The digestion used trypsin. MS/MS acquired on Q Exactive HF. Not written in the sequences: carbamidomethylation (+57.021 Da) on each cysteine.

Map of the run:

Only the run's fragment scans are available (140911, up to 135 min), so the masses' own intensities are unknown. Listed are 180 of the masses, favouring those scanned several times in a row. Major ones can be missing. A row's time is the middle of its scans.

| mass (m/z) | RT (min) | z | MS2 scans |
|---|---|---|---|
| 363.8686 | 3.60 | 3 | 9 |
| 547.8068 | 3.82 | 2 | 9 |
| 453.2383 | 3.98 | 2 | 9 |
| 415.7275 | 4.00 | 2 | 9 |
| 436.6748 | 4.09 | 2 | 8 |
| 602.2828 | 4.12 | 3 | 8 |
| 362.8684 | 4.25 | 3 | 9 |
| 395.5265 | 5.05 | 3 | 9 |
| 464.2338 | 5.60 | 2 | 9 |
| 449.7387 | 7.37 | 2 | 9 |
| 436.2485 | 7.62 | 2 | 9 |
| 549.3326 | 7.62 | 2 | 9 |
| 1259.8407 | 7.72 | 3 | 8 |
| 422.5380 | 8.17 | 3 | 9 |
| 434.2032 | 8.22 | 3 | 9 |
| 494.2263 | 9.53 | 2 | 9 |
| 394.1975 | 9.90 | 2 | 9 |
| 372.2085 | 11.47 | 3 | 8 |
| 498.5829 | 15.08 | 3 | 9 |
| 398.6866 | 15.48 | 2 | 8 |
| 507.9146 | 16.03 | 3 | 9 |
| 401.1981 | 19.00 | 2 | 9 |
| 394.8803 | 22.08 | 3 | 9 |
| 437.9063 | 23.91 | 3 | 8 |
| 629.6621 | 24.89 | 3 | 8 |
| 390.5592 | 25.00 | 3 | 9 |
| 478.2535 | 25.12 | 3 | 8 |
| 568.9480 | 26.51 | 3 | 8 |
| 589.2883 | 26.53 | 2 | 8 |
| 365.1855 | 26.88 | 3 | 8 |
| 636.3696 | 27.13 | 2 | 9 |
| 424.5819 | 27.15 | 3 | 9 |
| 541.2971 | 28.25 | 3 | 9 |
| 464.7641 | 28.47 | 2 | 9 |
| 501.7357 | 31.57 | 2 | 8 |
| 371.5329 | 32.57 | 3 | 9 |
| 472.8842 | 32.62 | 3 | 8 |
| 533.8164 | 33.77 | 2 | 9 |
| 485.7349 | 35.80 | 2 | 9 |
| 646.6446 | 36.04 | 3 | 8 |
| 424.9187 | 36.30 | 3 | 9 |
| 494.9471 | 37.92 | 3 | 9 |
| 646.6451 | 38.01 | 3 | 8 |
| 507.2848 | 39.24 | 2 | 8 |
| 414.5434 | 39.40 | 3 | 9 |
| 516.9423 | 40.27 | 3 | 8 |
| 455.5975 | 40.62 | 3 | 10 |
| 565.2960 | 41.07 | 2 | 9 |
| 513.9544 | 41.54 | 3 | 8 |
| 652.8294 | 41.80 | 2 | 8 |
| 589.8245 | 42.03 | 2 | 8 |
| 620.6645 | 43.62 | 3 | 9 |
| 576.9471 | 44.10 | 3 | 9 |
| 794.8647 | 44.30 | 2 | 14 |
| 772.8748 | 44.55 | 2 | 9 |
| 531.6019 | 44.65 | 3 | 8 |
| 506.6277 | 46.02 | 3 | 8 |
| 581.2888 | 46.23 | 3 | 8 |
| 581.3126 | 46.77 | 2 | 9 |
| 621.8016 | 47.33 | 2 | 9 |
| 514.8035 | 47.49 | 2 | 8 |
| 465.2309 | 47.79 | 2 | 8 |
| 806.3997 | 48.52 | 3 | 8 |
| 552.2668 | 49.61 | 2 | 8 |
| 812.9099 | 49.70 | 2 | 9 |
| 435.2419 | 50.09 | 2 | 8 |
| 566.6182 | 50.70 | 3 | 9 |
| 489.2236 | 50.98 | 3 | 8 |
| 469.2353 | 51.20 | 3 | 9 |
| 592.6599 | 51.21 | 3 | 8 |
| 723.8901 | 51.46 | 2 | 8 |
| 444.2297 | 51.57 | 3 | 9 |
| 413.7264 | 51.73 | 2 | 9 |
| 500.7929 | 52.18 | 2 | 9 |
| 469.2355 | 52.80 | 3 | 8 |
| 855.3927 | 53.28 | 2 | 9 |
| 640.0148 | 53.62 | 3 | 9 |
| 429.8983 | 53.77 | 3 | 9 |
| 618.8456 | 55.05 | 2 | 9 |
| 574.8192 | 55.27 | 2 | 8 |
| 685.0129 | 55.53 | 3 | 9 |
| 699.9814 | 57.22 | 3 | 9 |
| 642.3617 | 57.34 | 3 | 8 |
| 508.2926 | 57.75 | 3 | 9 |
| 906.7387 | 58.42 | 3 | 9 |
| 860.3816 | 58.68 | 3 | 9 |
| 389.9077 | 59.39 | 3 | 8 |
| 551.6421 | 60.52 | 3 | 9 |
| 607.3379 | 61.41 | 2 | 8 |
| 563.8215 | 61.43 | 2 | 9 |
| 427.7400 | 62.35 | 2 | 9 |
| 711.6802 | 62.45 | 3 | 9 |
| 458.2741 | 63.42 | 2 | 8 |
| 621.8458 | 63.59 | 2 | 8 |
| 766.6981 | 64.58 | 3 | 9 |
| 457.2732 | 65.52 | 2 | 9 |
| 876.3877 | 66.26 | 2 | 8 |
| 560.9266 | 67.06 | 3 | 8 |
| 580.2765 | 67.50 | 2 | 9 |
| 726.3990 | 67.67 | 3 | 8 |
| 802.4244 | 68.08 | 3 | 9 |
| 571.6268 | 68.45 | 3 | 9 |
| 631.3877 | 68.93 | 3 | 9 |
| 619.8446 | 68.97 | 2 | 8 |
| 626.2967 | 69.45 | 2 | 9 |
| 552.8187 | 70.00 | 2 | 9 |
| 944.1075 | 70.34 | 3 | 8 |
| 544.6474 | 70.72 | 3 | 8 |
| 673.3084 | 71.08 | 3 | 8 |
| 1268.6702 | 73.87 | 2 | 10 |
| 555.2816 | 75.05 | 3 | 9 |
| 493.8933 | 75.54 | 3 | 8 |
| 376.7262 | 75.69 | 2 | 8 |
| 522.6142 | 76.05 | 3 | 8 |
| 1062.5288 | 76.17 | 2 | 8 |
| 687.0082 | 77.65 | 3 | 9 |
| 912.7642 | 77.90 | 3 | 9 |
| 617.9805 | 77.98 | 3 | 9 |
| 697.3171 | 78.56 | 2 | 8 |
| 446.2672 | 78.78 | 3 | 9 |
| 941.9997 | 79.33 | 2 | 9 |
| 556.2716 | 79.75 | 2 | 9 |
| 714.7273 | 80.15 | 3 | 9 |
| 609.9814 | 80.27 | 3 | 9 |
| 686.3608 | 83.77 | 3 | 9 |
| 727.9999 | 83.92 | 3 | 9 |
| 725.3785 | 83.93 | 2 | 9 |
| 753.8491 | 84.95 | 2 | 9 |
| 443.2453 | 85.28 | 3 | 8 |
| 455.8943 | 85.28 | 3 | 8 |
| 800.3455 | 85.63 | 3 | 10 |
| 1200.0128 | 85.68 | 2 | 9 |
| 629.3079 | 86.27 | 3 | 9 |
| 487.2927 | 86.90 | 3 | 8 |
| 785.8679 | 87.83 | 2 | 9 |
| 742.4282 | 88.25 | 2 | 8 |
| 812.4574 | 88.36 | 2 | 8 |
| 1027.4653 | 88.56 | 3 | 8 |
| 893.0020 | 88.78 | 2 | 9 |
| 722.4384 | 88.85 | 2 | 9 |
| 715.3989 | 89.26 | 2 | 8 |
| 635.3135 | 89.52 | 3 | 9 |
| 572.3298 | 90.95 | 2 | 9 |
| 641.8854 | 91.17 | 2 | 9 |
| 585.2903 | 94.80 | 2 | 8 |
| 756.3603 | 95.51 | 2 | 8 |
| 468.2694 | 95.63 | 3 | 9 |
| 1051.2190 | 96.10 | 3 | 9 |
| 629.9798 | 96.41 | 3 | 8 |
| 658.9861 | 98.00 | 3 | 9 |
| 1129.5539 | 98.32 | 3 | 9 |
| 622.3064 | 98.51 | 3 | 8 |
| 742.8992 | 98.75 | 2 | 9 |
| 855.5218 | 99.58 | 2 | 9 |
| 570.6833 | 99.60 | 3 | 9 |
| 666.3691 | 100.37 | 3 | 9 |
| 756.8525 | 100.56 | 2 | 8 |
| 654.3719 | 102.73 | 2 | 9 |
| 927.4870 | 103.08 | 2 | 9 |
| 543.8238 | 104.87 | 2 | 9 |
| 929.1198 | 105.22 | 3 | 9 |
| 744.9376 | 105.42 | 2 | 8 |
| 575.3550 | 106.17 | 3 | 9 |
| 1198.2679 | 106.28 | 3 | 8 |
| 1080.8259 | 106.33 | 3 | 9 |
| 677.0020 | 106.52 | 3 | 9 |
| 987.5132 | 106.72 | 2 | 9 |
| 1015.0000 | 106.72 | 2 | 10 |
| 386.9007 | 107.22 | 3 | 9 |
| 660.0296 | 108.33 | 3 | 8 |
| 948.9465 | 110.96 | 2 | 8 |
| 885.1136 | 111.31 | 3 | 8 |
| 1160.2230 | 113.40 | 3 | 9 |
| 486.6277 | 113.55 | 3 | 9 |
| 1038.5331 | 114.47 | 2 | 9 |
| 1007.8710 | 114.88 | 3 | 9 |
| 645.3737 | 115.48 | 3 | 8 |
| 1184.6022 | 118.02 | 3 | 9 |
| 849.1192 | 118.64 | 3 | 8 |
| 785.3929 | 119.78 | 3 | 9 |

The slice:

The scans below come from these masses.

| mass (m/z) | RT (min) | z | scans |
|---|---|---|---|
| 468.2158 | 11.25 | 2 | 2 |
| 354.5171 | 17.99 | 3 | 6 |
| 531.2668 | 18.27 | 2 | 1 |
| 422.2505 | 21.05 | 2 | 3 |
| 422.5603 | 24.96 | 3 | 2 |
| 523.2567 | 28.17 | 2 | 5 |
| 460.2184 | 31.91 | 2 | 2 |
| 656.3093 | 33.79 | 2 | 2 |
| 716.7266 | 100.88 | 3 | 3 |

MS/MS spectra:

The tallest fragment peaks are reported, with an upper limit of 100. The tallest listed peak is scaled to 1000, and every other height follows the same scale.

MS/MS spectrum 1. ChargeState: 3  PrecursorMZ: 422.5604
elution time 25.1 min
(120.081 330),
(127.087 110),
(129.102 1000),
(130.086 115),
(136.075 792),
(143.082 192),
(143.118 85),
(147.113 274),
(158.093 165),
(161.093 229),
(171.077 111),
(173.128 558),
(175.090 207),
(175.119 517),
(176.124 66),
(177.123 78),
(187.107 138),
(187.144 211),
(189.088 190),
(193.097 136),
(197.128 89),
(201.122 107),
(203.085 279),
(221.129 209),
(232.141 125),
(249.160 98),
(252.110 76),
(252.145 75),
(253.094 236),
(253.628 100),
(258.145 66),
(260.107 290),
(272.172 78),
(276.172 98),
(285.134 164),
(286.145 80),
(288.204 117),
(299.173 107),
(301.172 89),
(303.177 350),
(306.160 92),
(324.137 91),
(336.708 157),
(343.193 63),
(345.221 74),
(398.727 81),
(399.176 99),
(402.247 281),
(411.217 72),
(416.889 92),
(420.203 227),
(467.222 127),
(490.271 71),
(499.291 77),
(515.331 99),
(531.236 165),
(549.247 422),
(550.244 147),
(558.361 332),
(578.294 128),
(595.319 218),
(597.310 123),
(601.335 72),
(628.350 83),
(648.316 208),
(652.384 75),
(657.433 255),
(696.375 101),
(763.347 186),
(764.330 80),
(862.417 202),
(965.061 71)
Proposed sequence: KFKVDVENMR
Estimated probability: 0.99
Alternative assignments: none close
Annotation: 120.08 (immonium F); 158.09 (y1-NH3); 175.12 (y1); 176.12 (y1 13C); 276.17 (b2); 301.17 (b5-NH3++); 306.16 (y2); 416.89 (p-NH3+++); 420.20 (y3); 490.27 (FKVD internal); 531.24 (y4-H2O); 549.25 (y4); 601.34 (b5-NH3); 648.32 (y5); 763.35 (y6); 862.42 (y7)

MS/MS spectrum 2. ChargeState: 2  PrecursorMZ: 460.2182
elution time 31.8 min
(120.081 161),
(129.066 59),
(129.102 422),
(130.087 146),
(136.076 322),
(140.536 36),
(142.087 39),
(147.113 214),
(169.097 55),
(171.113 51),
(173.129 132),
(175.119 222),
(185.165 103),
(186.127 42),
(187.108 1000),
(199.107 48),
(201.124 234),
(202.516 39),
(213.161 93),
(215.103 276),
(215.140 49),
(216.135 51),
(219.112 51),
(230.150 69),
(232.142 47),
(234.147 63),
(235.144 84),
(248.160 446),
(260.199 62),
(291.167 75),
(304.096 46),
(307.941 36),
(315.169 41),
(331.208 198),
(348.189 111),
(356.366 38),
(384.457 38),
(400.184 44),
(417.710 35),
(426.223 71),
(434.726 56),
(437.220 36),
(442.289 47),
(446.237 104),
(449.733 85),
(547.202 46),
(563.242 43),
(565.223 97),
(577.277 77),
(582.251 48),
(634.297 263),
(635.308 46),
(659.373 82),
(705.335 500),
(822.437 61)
Proposed sequence: DVAGMDVGR
Estimated probability: 0.99
Alternative assignments: none close
Annotation: 175.12 (y1); 187.11 (a2); 215.10 (b2); 232.14 (y2); 304.10 (GMD internal); 331.21 (y3); 446.24 (y4); 577.28 (y5); 634.30 (y6); 705.34 (y7)

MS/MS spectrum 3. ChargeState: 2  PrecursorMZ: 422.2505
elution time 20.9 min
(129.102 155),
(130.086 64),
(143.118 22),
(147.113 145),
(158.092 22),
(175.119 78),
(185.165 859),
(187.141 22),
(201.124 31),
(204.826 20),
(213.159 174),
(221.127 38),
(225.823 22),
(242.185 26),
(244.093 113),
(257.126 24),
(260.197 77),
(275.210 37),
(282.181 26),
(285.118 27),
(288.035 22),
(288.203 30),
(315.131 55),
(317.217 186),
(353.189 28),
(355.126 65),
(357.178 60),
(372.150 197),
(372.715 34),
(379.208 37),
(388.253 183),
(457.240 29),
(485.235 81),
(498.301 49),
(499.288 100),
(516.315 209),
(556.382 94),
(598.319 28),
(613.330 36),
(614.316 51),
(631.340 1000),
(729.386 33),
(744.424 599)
Proposed sequence: VLDQAGLK
Estimated probability: 0.99
Alternative assignments: none close
Annotation: 129.10 (y1-H2O); 130.09 (y1-NH3); 147.11 (y1); 185.17 (a2); 213.16 (b2); 242.19 (y2-H2O); 244.09 (DQ internal); 257.13 (QAG internal); 260.20 (y2); 315.13 (DQA internal); 317.22 (y3); 357.18 (LDQ internal); 372.15 (DQAG internal); 372.72 (y7++); 388.25 (y4); 499.29 (y5-NH3); 516.32 (y5); 613.33 (y6-H2O); 614.32 (y6-NH3); 631.34 (y6); 744.42 (y7)

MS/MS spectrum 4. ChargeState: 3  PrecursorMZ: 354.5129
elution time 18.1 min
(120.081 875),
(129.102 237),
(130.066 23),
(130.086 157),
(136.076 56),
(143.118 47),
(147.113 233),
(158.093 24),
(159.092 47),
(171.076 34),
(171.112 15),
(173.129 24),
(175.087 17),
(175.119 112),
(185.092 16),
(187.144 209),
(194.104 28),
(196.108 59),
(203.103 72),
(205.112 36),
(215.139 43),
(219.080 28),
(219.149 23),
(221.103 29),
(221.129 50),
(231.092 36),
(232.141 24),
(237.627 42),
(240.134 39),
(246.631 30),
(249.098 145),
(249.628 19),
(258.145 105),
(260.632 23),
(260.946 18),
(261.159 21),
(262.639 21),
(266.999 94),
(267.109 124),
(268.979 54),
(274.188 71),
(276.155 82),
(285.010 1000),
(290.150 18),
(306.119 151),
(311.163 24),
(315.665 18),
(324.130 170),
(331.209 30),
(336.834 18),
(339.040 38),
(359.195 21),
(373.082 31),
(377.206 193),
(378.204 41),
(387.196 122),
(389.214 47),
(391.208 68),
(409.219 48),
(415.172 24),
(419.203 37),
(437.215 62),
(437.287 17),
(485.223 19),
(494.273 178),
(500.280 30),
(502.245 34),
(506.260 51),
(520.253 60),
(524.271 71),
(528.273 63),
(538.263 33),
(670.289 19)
Proposed sequence: EHGLTFTEK
Estimated probability: 0.99
Alternative assignments: none close
Annotation: 120.08 (immonium F); 129.10 (y1-H2O); 130.07 (y2-NH3++); 130.09 (y1-NH3); 143.12 (GL-CO internal); 147.11 (y1); 171.11 (GL internal); 187.14 (LT-CO internal); 215.14 (LT internal); 249.10 (b2-H2O); 258.15 (y2-H2O); 260.63 (b5-H2O++); 262.64 (y4++); 267.11 (b2); 276.16 (y2); 306.12 (b3-H2O); 324.13 (b3); 359.20 (y3-H2O); 377.21 (y3); 389.21 (y7-H2O++); 409.22 (a4); 419.20 (b4-H2O); 437.22 (b4); 506.26 (y4-H2O); 520.25 (b5-H2O); 524.27 (y4); 538.26 (b5)

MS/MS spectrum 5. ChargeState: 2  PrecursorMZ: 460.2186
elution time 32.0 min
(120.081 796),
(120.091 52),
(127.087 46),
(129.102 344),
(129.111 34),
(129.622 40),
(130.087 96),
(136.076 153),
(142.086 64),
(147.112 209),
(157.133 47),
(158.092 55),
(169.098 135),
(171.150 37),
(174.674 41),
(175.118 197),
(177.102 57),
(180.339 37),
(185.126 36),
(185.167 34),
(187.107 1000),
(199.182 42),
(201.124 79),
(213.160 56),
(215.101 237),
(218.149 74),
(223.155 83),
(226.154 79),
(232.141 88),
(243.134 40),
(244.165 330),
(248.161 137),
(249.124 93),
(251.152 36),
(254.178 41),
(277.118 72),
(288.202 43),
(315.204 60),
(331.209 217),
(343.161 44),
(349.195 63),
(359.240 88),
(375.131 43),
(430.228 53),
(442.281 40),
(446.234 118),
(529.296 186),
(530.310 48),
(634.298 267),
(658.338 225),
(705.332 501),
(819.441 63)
Same precursor as scan 2 and at about the same time. The peaks in common include that scan's b2, y1, y2, y3, y4, y6 and y7.
Proposed sequence: DVAGMDVGR
Estimated probability: 0.99
Alternative assignments: none close
Annotation: 158.09 (y1-NH3); 175.12 (y1); 187.11 (a2); 215.10 (b2); 232.14 (y2); 331.21 (y3); 343.16 (b4); 375.13 (AGMD internal); 446.23 (y4); 634.30 (y6); 705.33 (y7)

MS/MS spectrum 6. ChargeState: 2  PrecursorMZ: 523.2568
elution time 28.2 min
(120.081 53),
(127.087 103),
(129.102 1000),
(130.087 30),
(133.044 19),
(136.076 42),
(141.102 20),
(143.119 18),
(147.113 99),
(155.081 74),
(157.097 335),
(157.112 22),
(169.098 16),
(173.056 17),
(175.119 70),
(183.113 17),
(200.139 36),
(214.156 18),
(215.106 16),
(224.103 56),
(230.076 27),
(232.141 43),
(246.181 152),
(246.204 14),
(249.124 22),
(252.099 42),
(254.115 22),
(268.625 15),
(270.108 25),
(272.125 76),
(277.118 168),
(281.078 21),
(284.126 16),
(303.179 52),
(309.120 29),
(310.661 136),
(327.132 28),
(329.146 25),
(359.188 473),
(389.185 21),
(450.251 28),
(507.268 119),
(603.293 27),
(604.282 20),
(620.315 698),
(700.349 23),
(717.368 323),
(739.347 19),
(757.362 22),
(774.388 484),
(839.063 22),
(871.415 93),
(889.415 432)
Proposed sequence: GDVGPP[+15.9949]GFAGR
Estimated probability: 0.90
Alternative assignments: none close
Annotation: 120.08 (immonium F); 127.09 (GP-CO internal); 129.10 (VG-CO internal); 155.08 (GP internal); 157.10 (VG internal); 173.06 (b2); 175.12 (y1); 232.14 (y2); 254.12 (b3-H2O); 272.13 (b3); 303.18 (y3); 310.66 (y6++); 329.15 (b4); 359.19 (y7++); 389.19 (P[+15.9949]GFA internal); 507.27 (y5); 603.29 (y6-NH3); 620.32 (y6); 717.37 (y7); 757.36 (y8-NH3); 774.39 (y8)

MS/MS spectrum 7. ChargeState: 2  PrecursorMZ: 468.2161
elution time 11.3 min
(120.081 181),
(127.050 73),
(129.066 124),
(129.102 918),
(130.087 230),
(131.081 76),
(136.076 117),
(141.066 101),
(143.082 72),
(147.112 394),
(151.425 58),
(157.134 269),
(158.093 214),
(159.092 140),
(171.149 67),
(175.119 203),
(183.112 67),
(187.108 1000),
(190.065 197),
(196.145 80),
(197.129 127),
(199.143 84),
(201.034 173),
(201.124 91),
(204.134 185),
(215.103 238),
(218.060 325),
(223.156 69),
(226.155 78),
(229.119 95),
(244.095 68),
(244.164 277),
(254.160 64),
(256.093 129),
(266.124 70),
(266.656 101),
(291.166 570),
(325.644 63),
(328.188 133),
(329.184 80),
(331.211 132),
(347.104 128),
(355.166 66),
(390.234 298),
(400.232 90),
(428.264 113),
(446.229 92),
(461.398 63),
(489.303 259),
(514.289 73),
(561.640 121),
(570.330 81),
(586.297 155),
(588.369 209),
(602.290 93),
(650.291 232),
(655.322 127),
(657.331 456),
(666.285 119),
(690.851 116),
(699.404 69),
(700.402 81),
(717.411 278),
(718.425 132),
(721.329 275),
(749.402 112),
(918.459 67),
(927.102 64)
Relative to scan 5, this peptide measures about 16.00 Da heavier. Shared peaks include that scan's b2, y1, y3 and y4. Moved by the same mass: scan 5's y6 to 650.29, y7 to 721.33.
Proposed sequence: DVAGM[+15.9949]DVGR
Estimated probability: 0.98
Alternative assignments: none close
Annotation: 158.09 (y1-NH3); 175.12 (y1); 187.11 (a2); 215.10 (b2); 325.64 (y6++); 331.21 (y3); 446.23 (y4); 586.30 (y6-CH4SO); 650.29 (y6); 657.33 (y7-CH4SO); 721.33 (y7)
Likely co-fragmented peptide: GCEVVVSGK (2+, m/z 467.74): 147.11 (y1); 204.13 (y2); 218.06 (b2); 291.17 (y3); 347.10 (b3); 390.23 (y4); 489.30 (y5); 588.37 (y6); 717.41 (y7)

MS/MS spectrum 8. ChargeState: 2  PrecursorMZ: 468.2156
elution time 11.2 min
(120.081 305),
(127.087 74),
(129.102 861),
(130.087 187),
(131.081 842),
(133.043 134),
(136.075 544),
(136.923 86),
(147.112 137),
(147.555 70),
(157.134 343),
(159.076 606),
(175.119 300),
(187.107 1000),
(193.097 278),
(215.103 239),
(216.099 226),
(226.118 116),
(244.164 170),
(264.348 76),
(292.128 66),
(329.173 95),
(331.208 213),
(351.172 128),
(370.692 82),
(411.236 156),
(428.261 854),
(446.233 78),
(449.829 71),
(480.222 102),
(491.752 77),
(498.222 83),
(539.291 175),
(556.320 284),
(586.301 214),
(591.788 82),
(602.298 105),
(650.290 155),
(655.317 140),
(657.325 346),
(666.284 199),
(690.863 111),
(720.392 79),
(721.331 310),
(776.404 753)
Same precursor as scan 7 and at about the same time. Shared peaks include that scan's b2, y1, y3, y4, y6 and y7.
Proposed sequence: DVAGM[+15.9949]DVGR
Estimated probability: 0.98
Alternative assignments: none close
Annotation: 175.12 (y1); 187.11 (a2); 215.10 (b2); 331.21 (y3); 446.23 (y4); 650.29 (y6); 721.33 (y7)
Likely co-fragmented peptide: SAGYQPGVR (2+, m/z 467.74): 159.08 (b2); 216.10 (b3); 428.26 (y4); 556.32 (y5); 776.40 (y7)

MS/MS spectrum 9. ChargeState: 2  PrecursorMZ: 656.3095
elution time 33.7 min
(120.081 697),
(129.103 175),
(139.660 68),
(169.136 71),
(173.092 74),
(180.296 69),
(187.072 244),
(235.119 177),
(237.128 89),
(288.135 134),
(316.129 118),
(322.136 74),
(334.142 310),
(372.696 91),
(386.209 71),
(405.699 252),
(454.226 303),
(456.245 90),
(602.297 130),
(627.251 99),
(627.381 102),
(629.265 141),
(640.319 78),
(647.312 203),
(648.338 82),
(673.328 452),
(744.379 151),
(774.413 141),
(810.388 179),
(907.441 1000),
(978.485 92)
Proposed sequence: EGFAPHTAYRY
Estimated probability: 0.99
Alternative assignments: none close
Annotation: 120.08 (immonium F); 173.09 (TA internal); 187.07 (b2); 235.12 (PH internal); 316.13 (b3-H2O); 334.14 (b3); 405.70 (y6++); 454.23 (y7++); 647.31 (p-H2O++); 673.33 (y5); 810.39 (y6); 907.44 (y7); 978.49 (y8)

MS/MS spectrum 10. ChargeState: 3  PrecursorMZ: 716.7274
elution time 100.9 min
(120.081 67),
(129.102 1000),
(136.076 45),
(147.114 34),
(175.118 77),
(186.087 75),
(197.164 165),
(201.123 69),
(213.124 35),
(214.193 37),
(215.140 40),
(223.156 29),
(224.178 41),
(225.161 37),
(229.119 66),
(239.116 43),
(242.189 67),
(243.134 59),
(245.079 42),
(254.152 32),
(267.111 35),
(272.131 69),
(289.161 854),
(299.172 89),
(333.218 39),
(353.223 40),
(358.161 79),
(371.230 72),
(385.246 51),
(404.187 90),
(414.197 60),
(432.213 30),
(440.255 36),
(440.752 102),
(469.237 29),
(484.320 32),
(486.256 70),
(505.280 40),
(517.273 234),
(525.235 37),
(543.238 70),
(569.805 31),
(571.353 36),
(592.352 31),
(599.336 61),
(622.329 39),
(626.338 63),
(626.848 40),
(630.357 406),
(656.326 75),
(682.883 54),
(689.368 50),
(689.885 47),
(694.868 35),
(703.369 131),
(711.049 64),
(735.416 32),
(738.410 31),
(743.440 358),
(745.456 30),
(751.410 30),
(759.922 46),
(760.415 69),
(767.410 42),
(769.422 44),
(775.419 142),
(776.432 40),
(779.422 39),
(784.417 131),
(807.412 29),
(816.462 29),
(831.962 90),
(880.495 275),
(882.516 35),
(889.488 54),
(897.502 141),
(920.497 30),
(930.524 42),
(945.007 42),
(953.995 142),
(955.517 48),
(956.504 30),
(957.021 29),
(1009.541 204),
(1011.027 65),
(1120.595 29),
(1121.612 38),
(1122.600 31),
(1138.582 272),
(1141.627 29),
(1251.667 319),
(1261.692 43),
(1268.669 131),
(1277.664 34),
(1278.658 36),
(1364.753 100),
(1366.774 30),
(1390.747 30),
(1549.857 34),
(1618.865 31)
Proposed sequence: KIEDLGQILEEHLILDNR
Estimated probability: 0.99
Alternative assignments: none close
Annotation: 175.12 (y1); 186.09 (GQ internal); 201.12 (DL-CO internal); 214.19 (a2); 215.14 (IE-CO internal); 224.18 (b2-H2O); 225.16 (b2-NH3); 229.12 (DL internal); 242.19 (b2); 243.13 (IE internal); 245.08 (ED internal); 267.11 (EH internal); 272.13 (y2-NH3); 289.16 (y2); 299.17 (LGQ internal); 353.22 (b3-H2O); 358.16 (IED internal); 371.23 (b3); 404.19 (y3); 414.20 (DLGQ internal); 440.26 (b8-H2O++); 440.75 (y7++); 486.26 (b4); 505.28 (y8++); 517.27 (y4); 569.81 (y9++); 599.34 (b5); 626.34 (y10++); 630.36 (y5); 682.88 (y11++); 703.37 (b12++); 711.05 (p-NH3+++); 743.44 (y6); 759.92 (b13++); 775.42 (y13++); 784.42 (b7); 816.46 (b14++); 831.96 (y14++); 880.50 (y7); 889.49 (y15++); 897.50 (b8); 954.00 (y16++); 1009.54 (y8); 1121.61 (b10-H2O); 1122.60 (b10-NH3); 1138.58 (y9); 1251.67 (y10); 1268.67 (b11); 1364.75 (y11)

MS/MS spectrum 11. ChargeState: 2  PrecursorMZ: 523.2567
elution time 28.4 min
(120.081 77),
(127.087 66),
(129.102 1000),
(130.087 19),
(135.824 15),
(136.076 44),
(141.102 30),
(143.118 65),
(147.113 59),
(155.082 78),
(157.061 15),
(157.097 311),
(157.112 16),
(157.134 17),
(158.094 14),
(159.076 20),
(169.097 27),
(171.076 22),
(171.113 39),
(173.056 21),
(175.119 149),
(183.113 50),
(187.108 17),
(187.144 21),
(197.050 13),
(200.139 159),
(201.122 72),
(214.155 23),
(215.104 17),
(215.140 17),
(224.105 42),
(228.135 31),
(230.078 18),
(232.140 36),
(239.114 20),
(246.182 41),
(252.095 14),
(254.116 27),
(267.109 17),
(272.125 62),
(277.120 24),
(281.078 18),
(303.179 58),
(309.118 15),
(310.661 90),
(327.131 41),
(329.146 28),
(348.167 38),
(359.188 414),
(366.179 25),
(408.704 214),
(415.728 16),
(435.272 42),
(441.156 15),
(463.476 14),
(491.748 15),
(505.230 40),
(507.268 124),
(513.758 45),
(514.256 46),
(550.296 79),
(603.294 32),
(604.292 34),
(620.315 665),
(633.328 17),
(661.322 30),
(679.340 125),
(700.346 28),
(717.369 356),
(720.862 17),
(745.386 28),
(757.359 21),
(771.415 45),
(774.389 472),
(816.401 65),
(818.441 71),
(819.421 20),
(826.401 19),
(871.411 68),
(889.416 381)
Same precursor as scan 6 and at about the same time. The peaks in common include that scan's y2, y3, y5, y6, y6++, y7, y7++ and y8.
Proposed sequence: GDVGPP[+15.9949]GFAGR
Estimated probability: 0.75
Alternative assignments: other - 0.25
Annotation: 120.08 (immonium F); 127.09 (GP-CO internal); 129.10 (VG-CO internal); 155.08 (GP internal); 157.10 (VG internal); 158.09 (y1-NH3); 171.08 (P[+15.9949]G internal); 173.06 (b2); 175.12 (y1); 187.11 (DV-CO internal); 215.10 (DV internal); 232.14 (y2); 254.12 (b3-H2O); 272.13 (b3); 303.18 (y3); 310.66 (y6++); 329.15 (b4); 359.19 (y7++); 507.27 (y5); 514.26 (p-H2O++); 603.29 (y6-NH3); 620.32 (y6); 700.35 (y7-NH3); 717.37 (y7); 757.36 (y8-NH3); 774.39 (y8)

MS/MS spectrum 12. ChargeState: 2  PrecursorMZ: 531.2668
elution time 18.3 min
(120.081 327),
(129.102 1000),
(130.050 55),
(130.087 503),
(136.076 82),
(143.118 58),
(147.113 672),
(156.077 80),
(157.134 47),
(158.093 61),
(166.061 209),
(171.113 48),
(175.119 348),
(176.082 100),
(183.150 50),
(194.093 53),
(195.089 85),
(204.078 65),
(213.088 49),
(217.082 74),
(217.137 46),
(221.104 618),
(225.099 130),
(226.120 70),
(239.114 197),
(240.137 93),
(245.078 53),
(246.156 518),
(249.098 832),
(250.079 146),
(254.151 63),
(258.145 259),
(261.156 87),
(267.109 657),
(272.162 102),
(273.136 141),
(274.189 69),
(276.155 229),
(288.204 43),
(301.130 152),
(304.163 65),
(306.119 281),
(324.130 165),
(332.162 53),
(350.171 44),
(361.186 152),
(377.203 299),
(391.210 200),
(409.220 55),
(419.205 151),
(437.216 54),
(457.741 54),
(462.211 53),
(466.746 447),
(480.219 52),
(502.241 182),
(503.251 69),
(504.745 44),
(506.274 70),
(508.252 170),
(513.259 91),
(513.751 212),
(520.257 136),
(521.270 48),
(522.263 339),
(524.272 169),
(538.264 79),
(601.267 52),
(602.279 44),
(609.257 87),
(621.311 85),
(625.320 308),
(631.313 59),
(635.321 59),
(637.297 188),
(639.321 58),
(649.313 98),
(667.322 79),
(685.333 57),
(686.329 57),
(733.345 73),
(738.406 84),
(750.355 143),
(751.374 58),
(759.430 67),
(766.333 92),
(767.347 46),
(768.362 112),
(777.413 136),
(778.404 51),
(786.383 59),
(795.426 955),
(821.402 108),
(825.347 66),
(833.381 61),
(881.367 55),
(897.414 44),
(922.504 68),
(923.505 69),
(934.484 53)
Same neutral mass as scan 4, at another charge and at about the same time. Recurring here: that scan's b2, b3, b4, b5, y1, y2, y3 and y4.
Proposed sequence: EHGLTFTEK
Estimated probability: 0.99
Alternative assignments: none close
Annotation: 120.08 (immonium F); 129.10 (y1-H2O); 130.09 (y1-NH3); 143.12 (GL-CO internal); 147.11 (y1); 171.11 (GL internal); 195.09 (HG internal); 239.11 (a2); 249.10 (b2-H2O); 254.15 (GLT-H2O internal); 258.15 (y2-H2O); 267.11 (b2); 272.16 (GLT internal); 276.16 (y2); 306.12 (b3-H2O); 324.13 (b3); 332.16 (TFT-H2O internal); 350.17 (TFT internal); 377.20 (y3); 409.22 (a4); 419.21 (b4-H2O); 437.22 (b4); 457.74 (y8-H2O++); 466.75 (y8++); 520.26 (b5-H2O); 522.26 (p-H2O++); 524.27 (y4); 538.26 (b5); 625.32 (y5); 667.32 (b6-H2O); 685.33 (b6); 738.41 (y6); 768.36 (b7-H2O); 777.41 (y7-H2O); 778.40 (y7-NH3); 786.38 (b7); 795.43 (y7); 897.41 (b8-H2O)

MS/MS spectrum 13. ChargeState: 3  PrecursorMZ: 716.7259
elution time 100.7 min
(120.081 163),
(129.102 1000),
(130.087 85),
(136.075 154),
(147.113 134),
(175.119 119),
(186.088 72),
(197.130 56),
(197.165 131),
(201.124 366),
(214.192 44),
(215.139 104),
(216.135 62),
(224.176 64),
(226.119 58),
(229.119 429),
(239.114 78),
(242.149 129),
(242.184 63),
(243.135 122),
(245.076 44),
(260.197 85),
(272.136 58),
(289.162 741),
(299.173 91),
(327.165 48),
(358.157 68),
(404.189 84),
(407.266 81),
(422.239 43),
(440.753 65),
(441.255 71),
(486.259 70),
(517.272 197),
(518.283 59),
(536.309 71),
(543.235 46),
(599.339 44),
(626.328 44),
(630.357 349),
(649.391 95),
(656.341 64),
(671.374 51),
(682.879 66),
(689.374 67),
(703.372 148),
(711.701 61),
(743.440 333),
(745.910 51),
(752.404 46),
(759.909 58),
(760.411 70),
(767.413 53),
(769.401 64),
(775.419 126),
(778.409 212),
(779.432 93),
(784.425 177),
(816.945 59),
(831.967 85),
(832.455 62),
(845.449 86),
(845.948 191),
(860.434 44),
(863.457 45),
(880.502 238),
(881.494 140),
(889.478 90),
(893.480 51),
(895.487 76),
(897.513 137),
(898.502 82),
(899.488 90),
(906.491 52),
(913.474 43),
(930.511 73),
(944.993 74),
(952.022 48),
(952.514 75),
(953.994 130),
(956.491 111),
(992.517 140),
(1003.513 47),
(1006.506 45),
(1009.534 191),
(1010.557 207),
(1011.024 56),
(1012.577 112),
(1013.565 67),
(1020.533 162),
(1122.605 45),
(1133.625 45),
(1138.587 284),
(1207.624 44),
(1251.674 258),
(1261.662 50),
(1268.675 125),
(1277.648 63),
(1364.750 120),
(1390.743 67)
Same precursor as scan 10 and at about the same time. Shared peaks include that scan's y10, y10++, y11, y11++, y13++, y14++, y15++ and y16++.
Proposed sequence: KIEDLGQILEEHLILDNR
Estimated probability: 0.99
Alternative assignments: none close
Annotation: 175.12 (y1); 186.09 (GQ internal); 214.19 (a2); 215.14 (IE-CO internal); 224.18 (b2-H2O); 242.15 (QI internal); 242.18 (b2); 243.14 (IE internal); 245.08 (ED internal); 272.14 (y2-NH3); 289.16 (y2); 299.17 (LGQ internal); 404.19 (y3); 440.75 (y7++); 441.26 (y7++ 13C); 486.26 (b4); 517.27 (y4); 599.34 (b5); 626.33 (y10++); 630.36 (y5); 682.88 (y11++); 703.37 (b12++); 743.44 (y6); 759.91 (b13++); 760.41 (b13++ 13C); 775.42 (y13++); 784.43 (b7); 831.97 (y14++); 880.50 (y7); 889.48 (y15++); 897.51 (b8); 930.51 (b16++); 944.99 (y16-H2O++); 953.99 (y16++); 992.52 (y8-NH3); 1009.53 (y8); 1010.56 (y17++); 1122.61 (b10-NH3); 1138.59 (y9); 1251.67 (y10); 1268.68 (b11); 1364.75 (y11)
Likely co-fragmented peptide: VELQSKVDLLNQEIEFLK (3+, m/z 715.73): 147.11 (y1); 229.12 (b2); 260.20 (y2); 407.27 (y3); 536.31 (y4); 649.39 (y5); 899.49 (b8); 906.49 (y7); 1020.53 (y8); 1133.63 (y9)

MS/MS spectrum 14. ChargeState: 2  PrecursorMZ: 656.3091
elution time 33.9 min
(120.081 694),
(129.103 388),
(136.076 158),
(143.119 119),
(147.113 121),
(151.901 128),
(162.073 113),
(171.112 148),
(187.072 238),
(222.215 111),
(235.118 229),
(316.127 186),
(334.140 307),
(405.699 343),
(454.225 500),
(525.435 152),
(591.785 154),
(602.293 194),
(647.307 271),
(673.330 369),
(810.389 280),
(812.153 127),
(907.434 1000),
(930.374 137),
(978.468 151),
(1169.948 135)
Same precursor as scan 9 and at about the same time. The peaks in common include scan 9's b2, b3, y5, y6, y6++, y7, y7++ and y8.
Proposed sequence: EGFAPHTAYRY
Estimated probability: 0.98
Alternative assignments: none close
Annotation: 120.08 (immonium F); 136.08 (immonium Y); 187.07 (b2); 235.12 (PH internal); 316.13 (b3-H2O); 334.14 (b3); 405.70 (y6++); 454.23 (y7++); 591.79 (y10++); 647.31 (p-H2O++); 673.33 (y5); 810.39 (y6); 907.43 (y7); 978.47 (y8)

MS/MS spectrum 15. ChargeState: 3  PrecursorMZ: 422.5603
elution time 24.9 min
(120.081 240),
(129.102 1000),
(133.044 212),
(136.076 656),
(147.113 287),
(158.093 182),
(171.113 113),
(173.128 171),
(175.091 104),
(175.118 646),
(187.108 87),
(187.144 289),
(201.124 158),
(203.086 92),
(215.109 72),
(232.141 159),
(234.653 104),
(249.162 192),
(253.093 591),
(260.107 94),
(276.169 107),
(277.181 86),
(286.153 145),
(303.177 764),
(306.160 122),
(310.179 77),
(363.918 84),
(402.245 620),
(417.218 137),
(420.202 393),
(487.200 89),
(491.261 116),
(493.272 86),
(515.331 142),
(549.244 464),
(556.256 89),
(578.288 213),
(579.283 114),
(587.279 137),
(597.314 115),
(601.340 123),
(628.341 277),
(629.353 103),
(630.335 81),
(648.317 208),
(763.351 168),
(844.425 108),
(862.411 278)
The same precursor as scan 1 and at about the same time. The peaks in common include scan 1's b2, y1, y2, y3, y4, y5, y6 and y7.
Proposed sequence: KFKVDVENMR
Estimated probability: 0.99
Alternative assignments: none close
Annotation: 120.08 (immonium F); 158.09 (y1-NH3); 175.12 (y1); 276.17 (b2); 306.16 (y2); 420.20 (y3); 549.24 (y4); 601.34 (b5-NH3); 648.32 (y5); 763.35 (y6); 862.41 (y7)

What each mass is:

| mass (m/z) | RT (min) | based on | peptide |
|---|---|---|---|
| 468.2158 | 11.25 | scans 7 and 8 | DVAGM[+15.9949]DVGR |
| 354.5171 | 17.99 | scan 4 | EHGLTFTEK |
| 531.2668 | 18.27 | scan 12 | EHGLTFTEK |
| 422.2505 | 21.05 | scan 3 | VLDQAGLK |
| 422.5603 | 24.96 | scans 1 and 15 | KFKVDVENMR |
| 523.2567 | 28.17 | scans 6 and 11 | GDVGPP[+15.9949]GFAGR |
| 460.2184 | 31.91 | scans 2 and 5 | DVAGMDVGR |
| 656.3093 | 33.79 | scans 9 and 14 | EGFAPHTAYRY |
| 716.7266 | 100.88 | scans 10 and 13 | KIEDLGQILEEHLILDNR |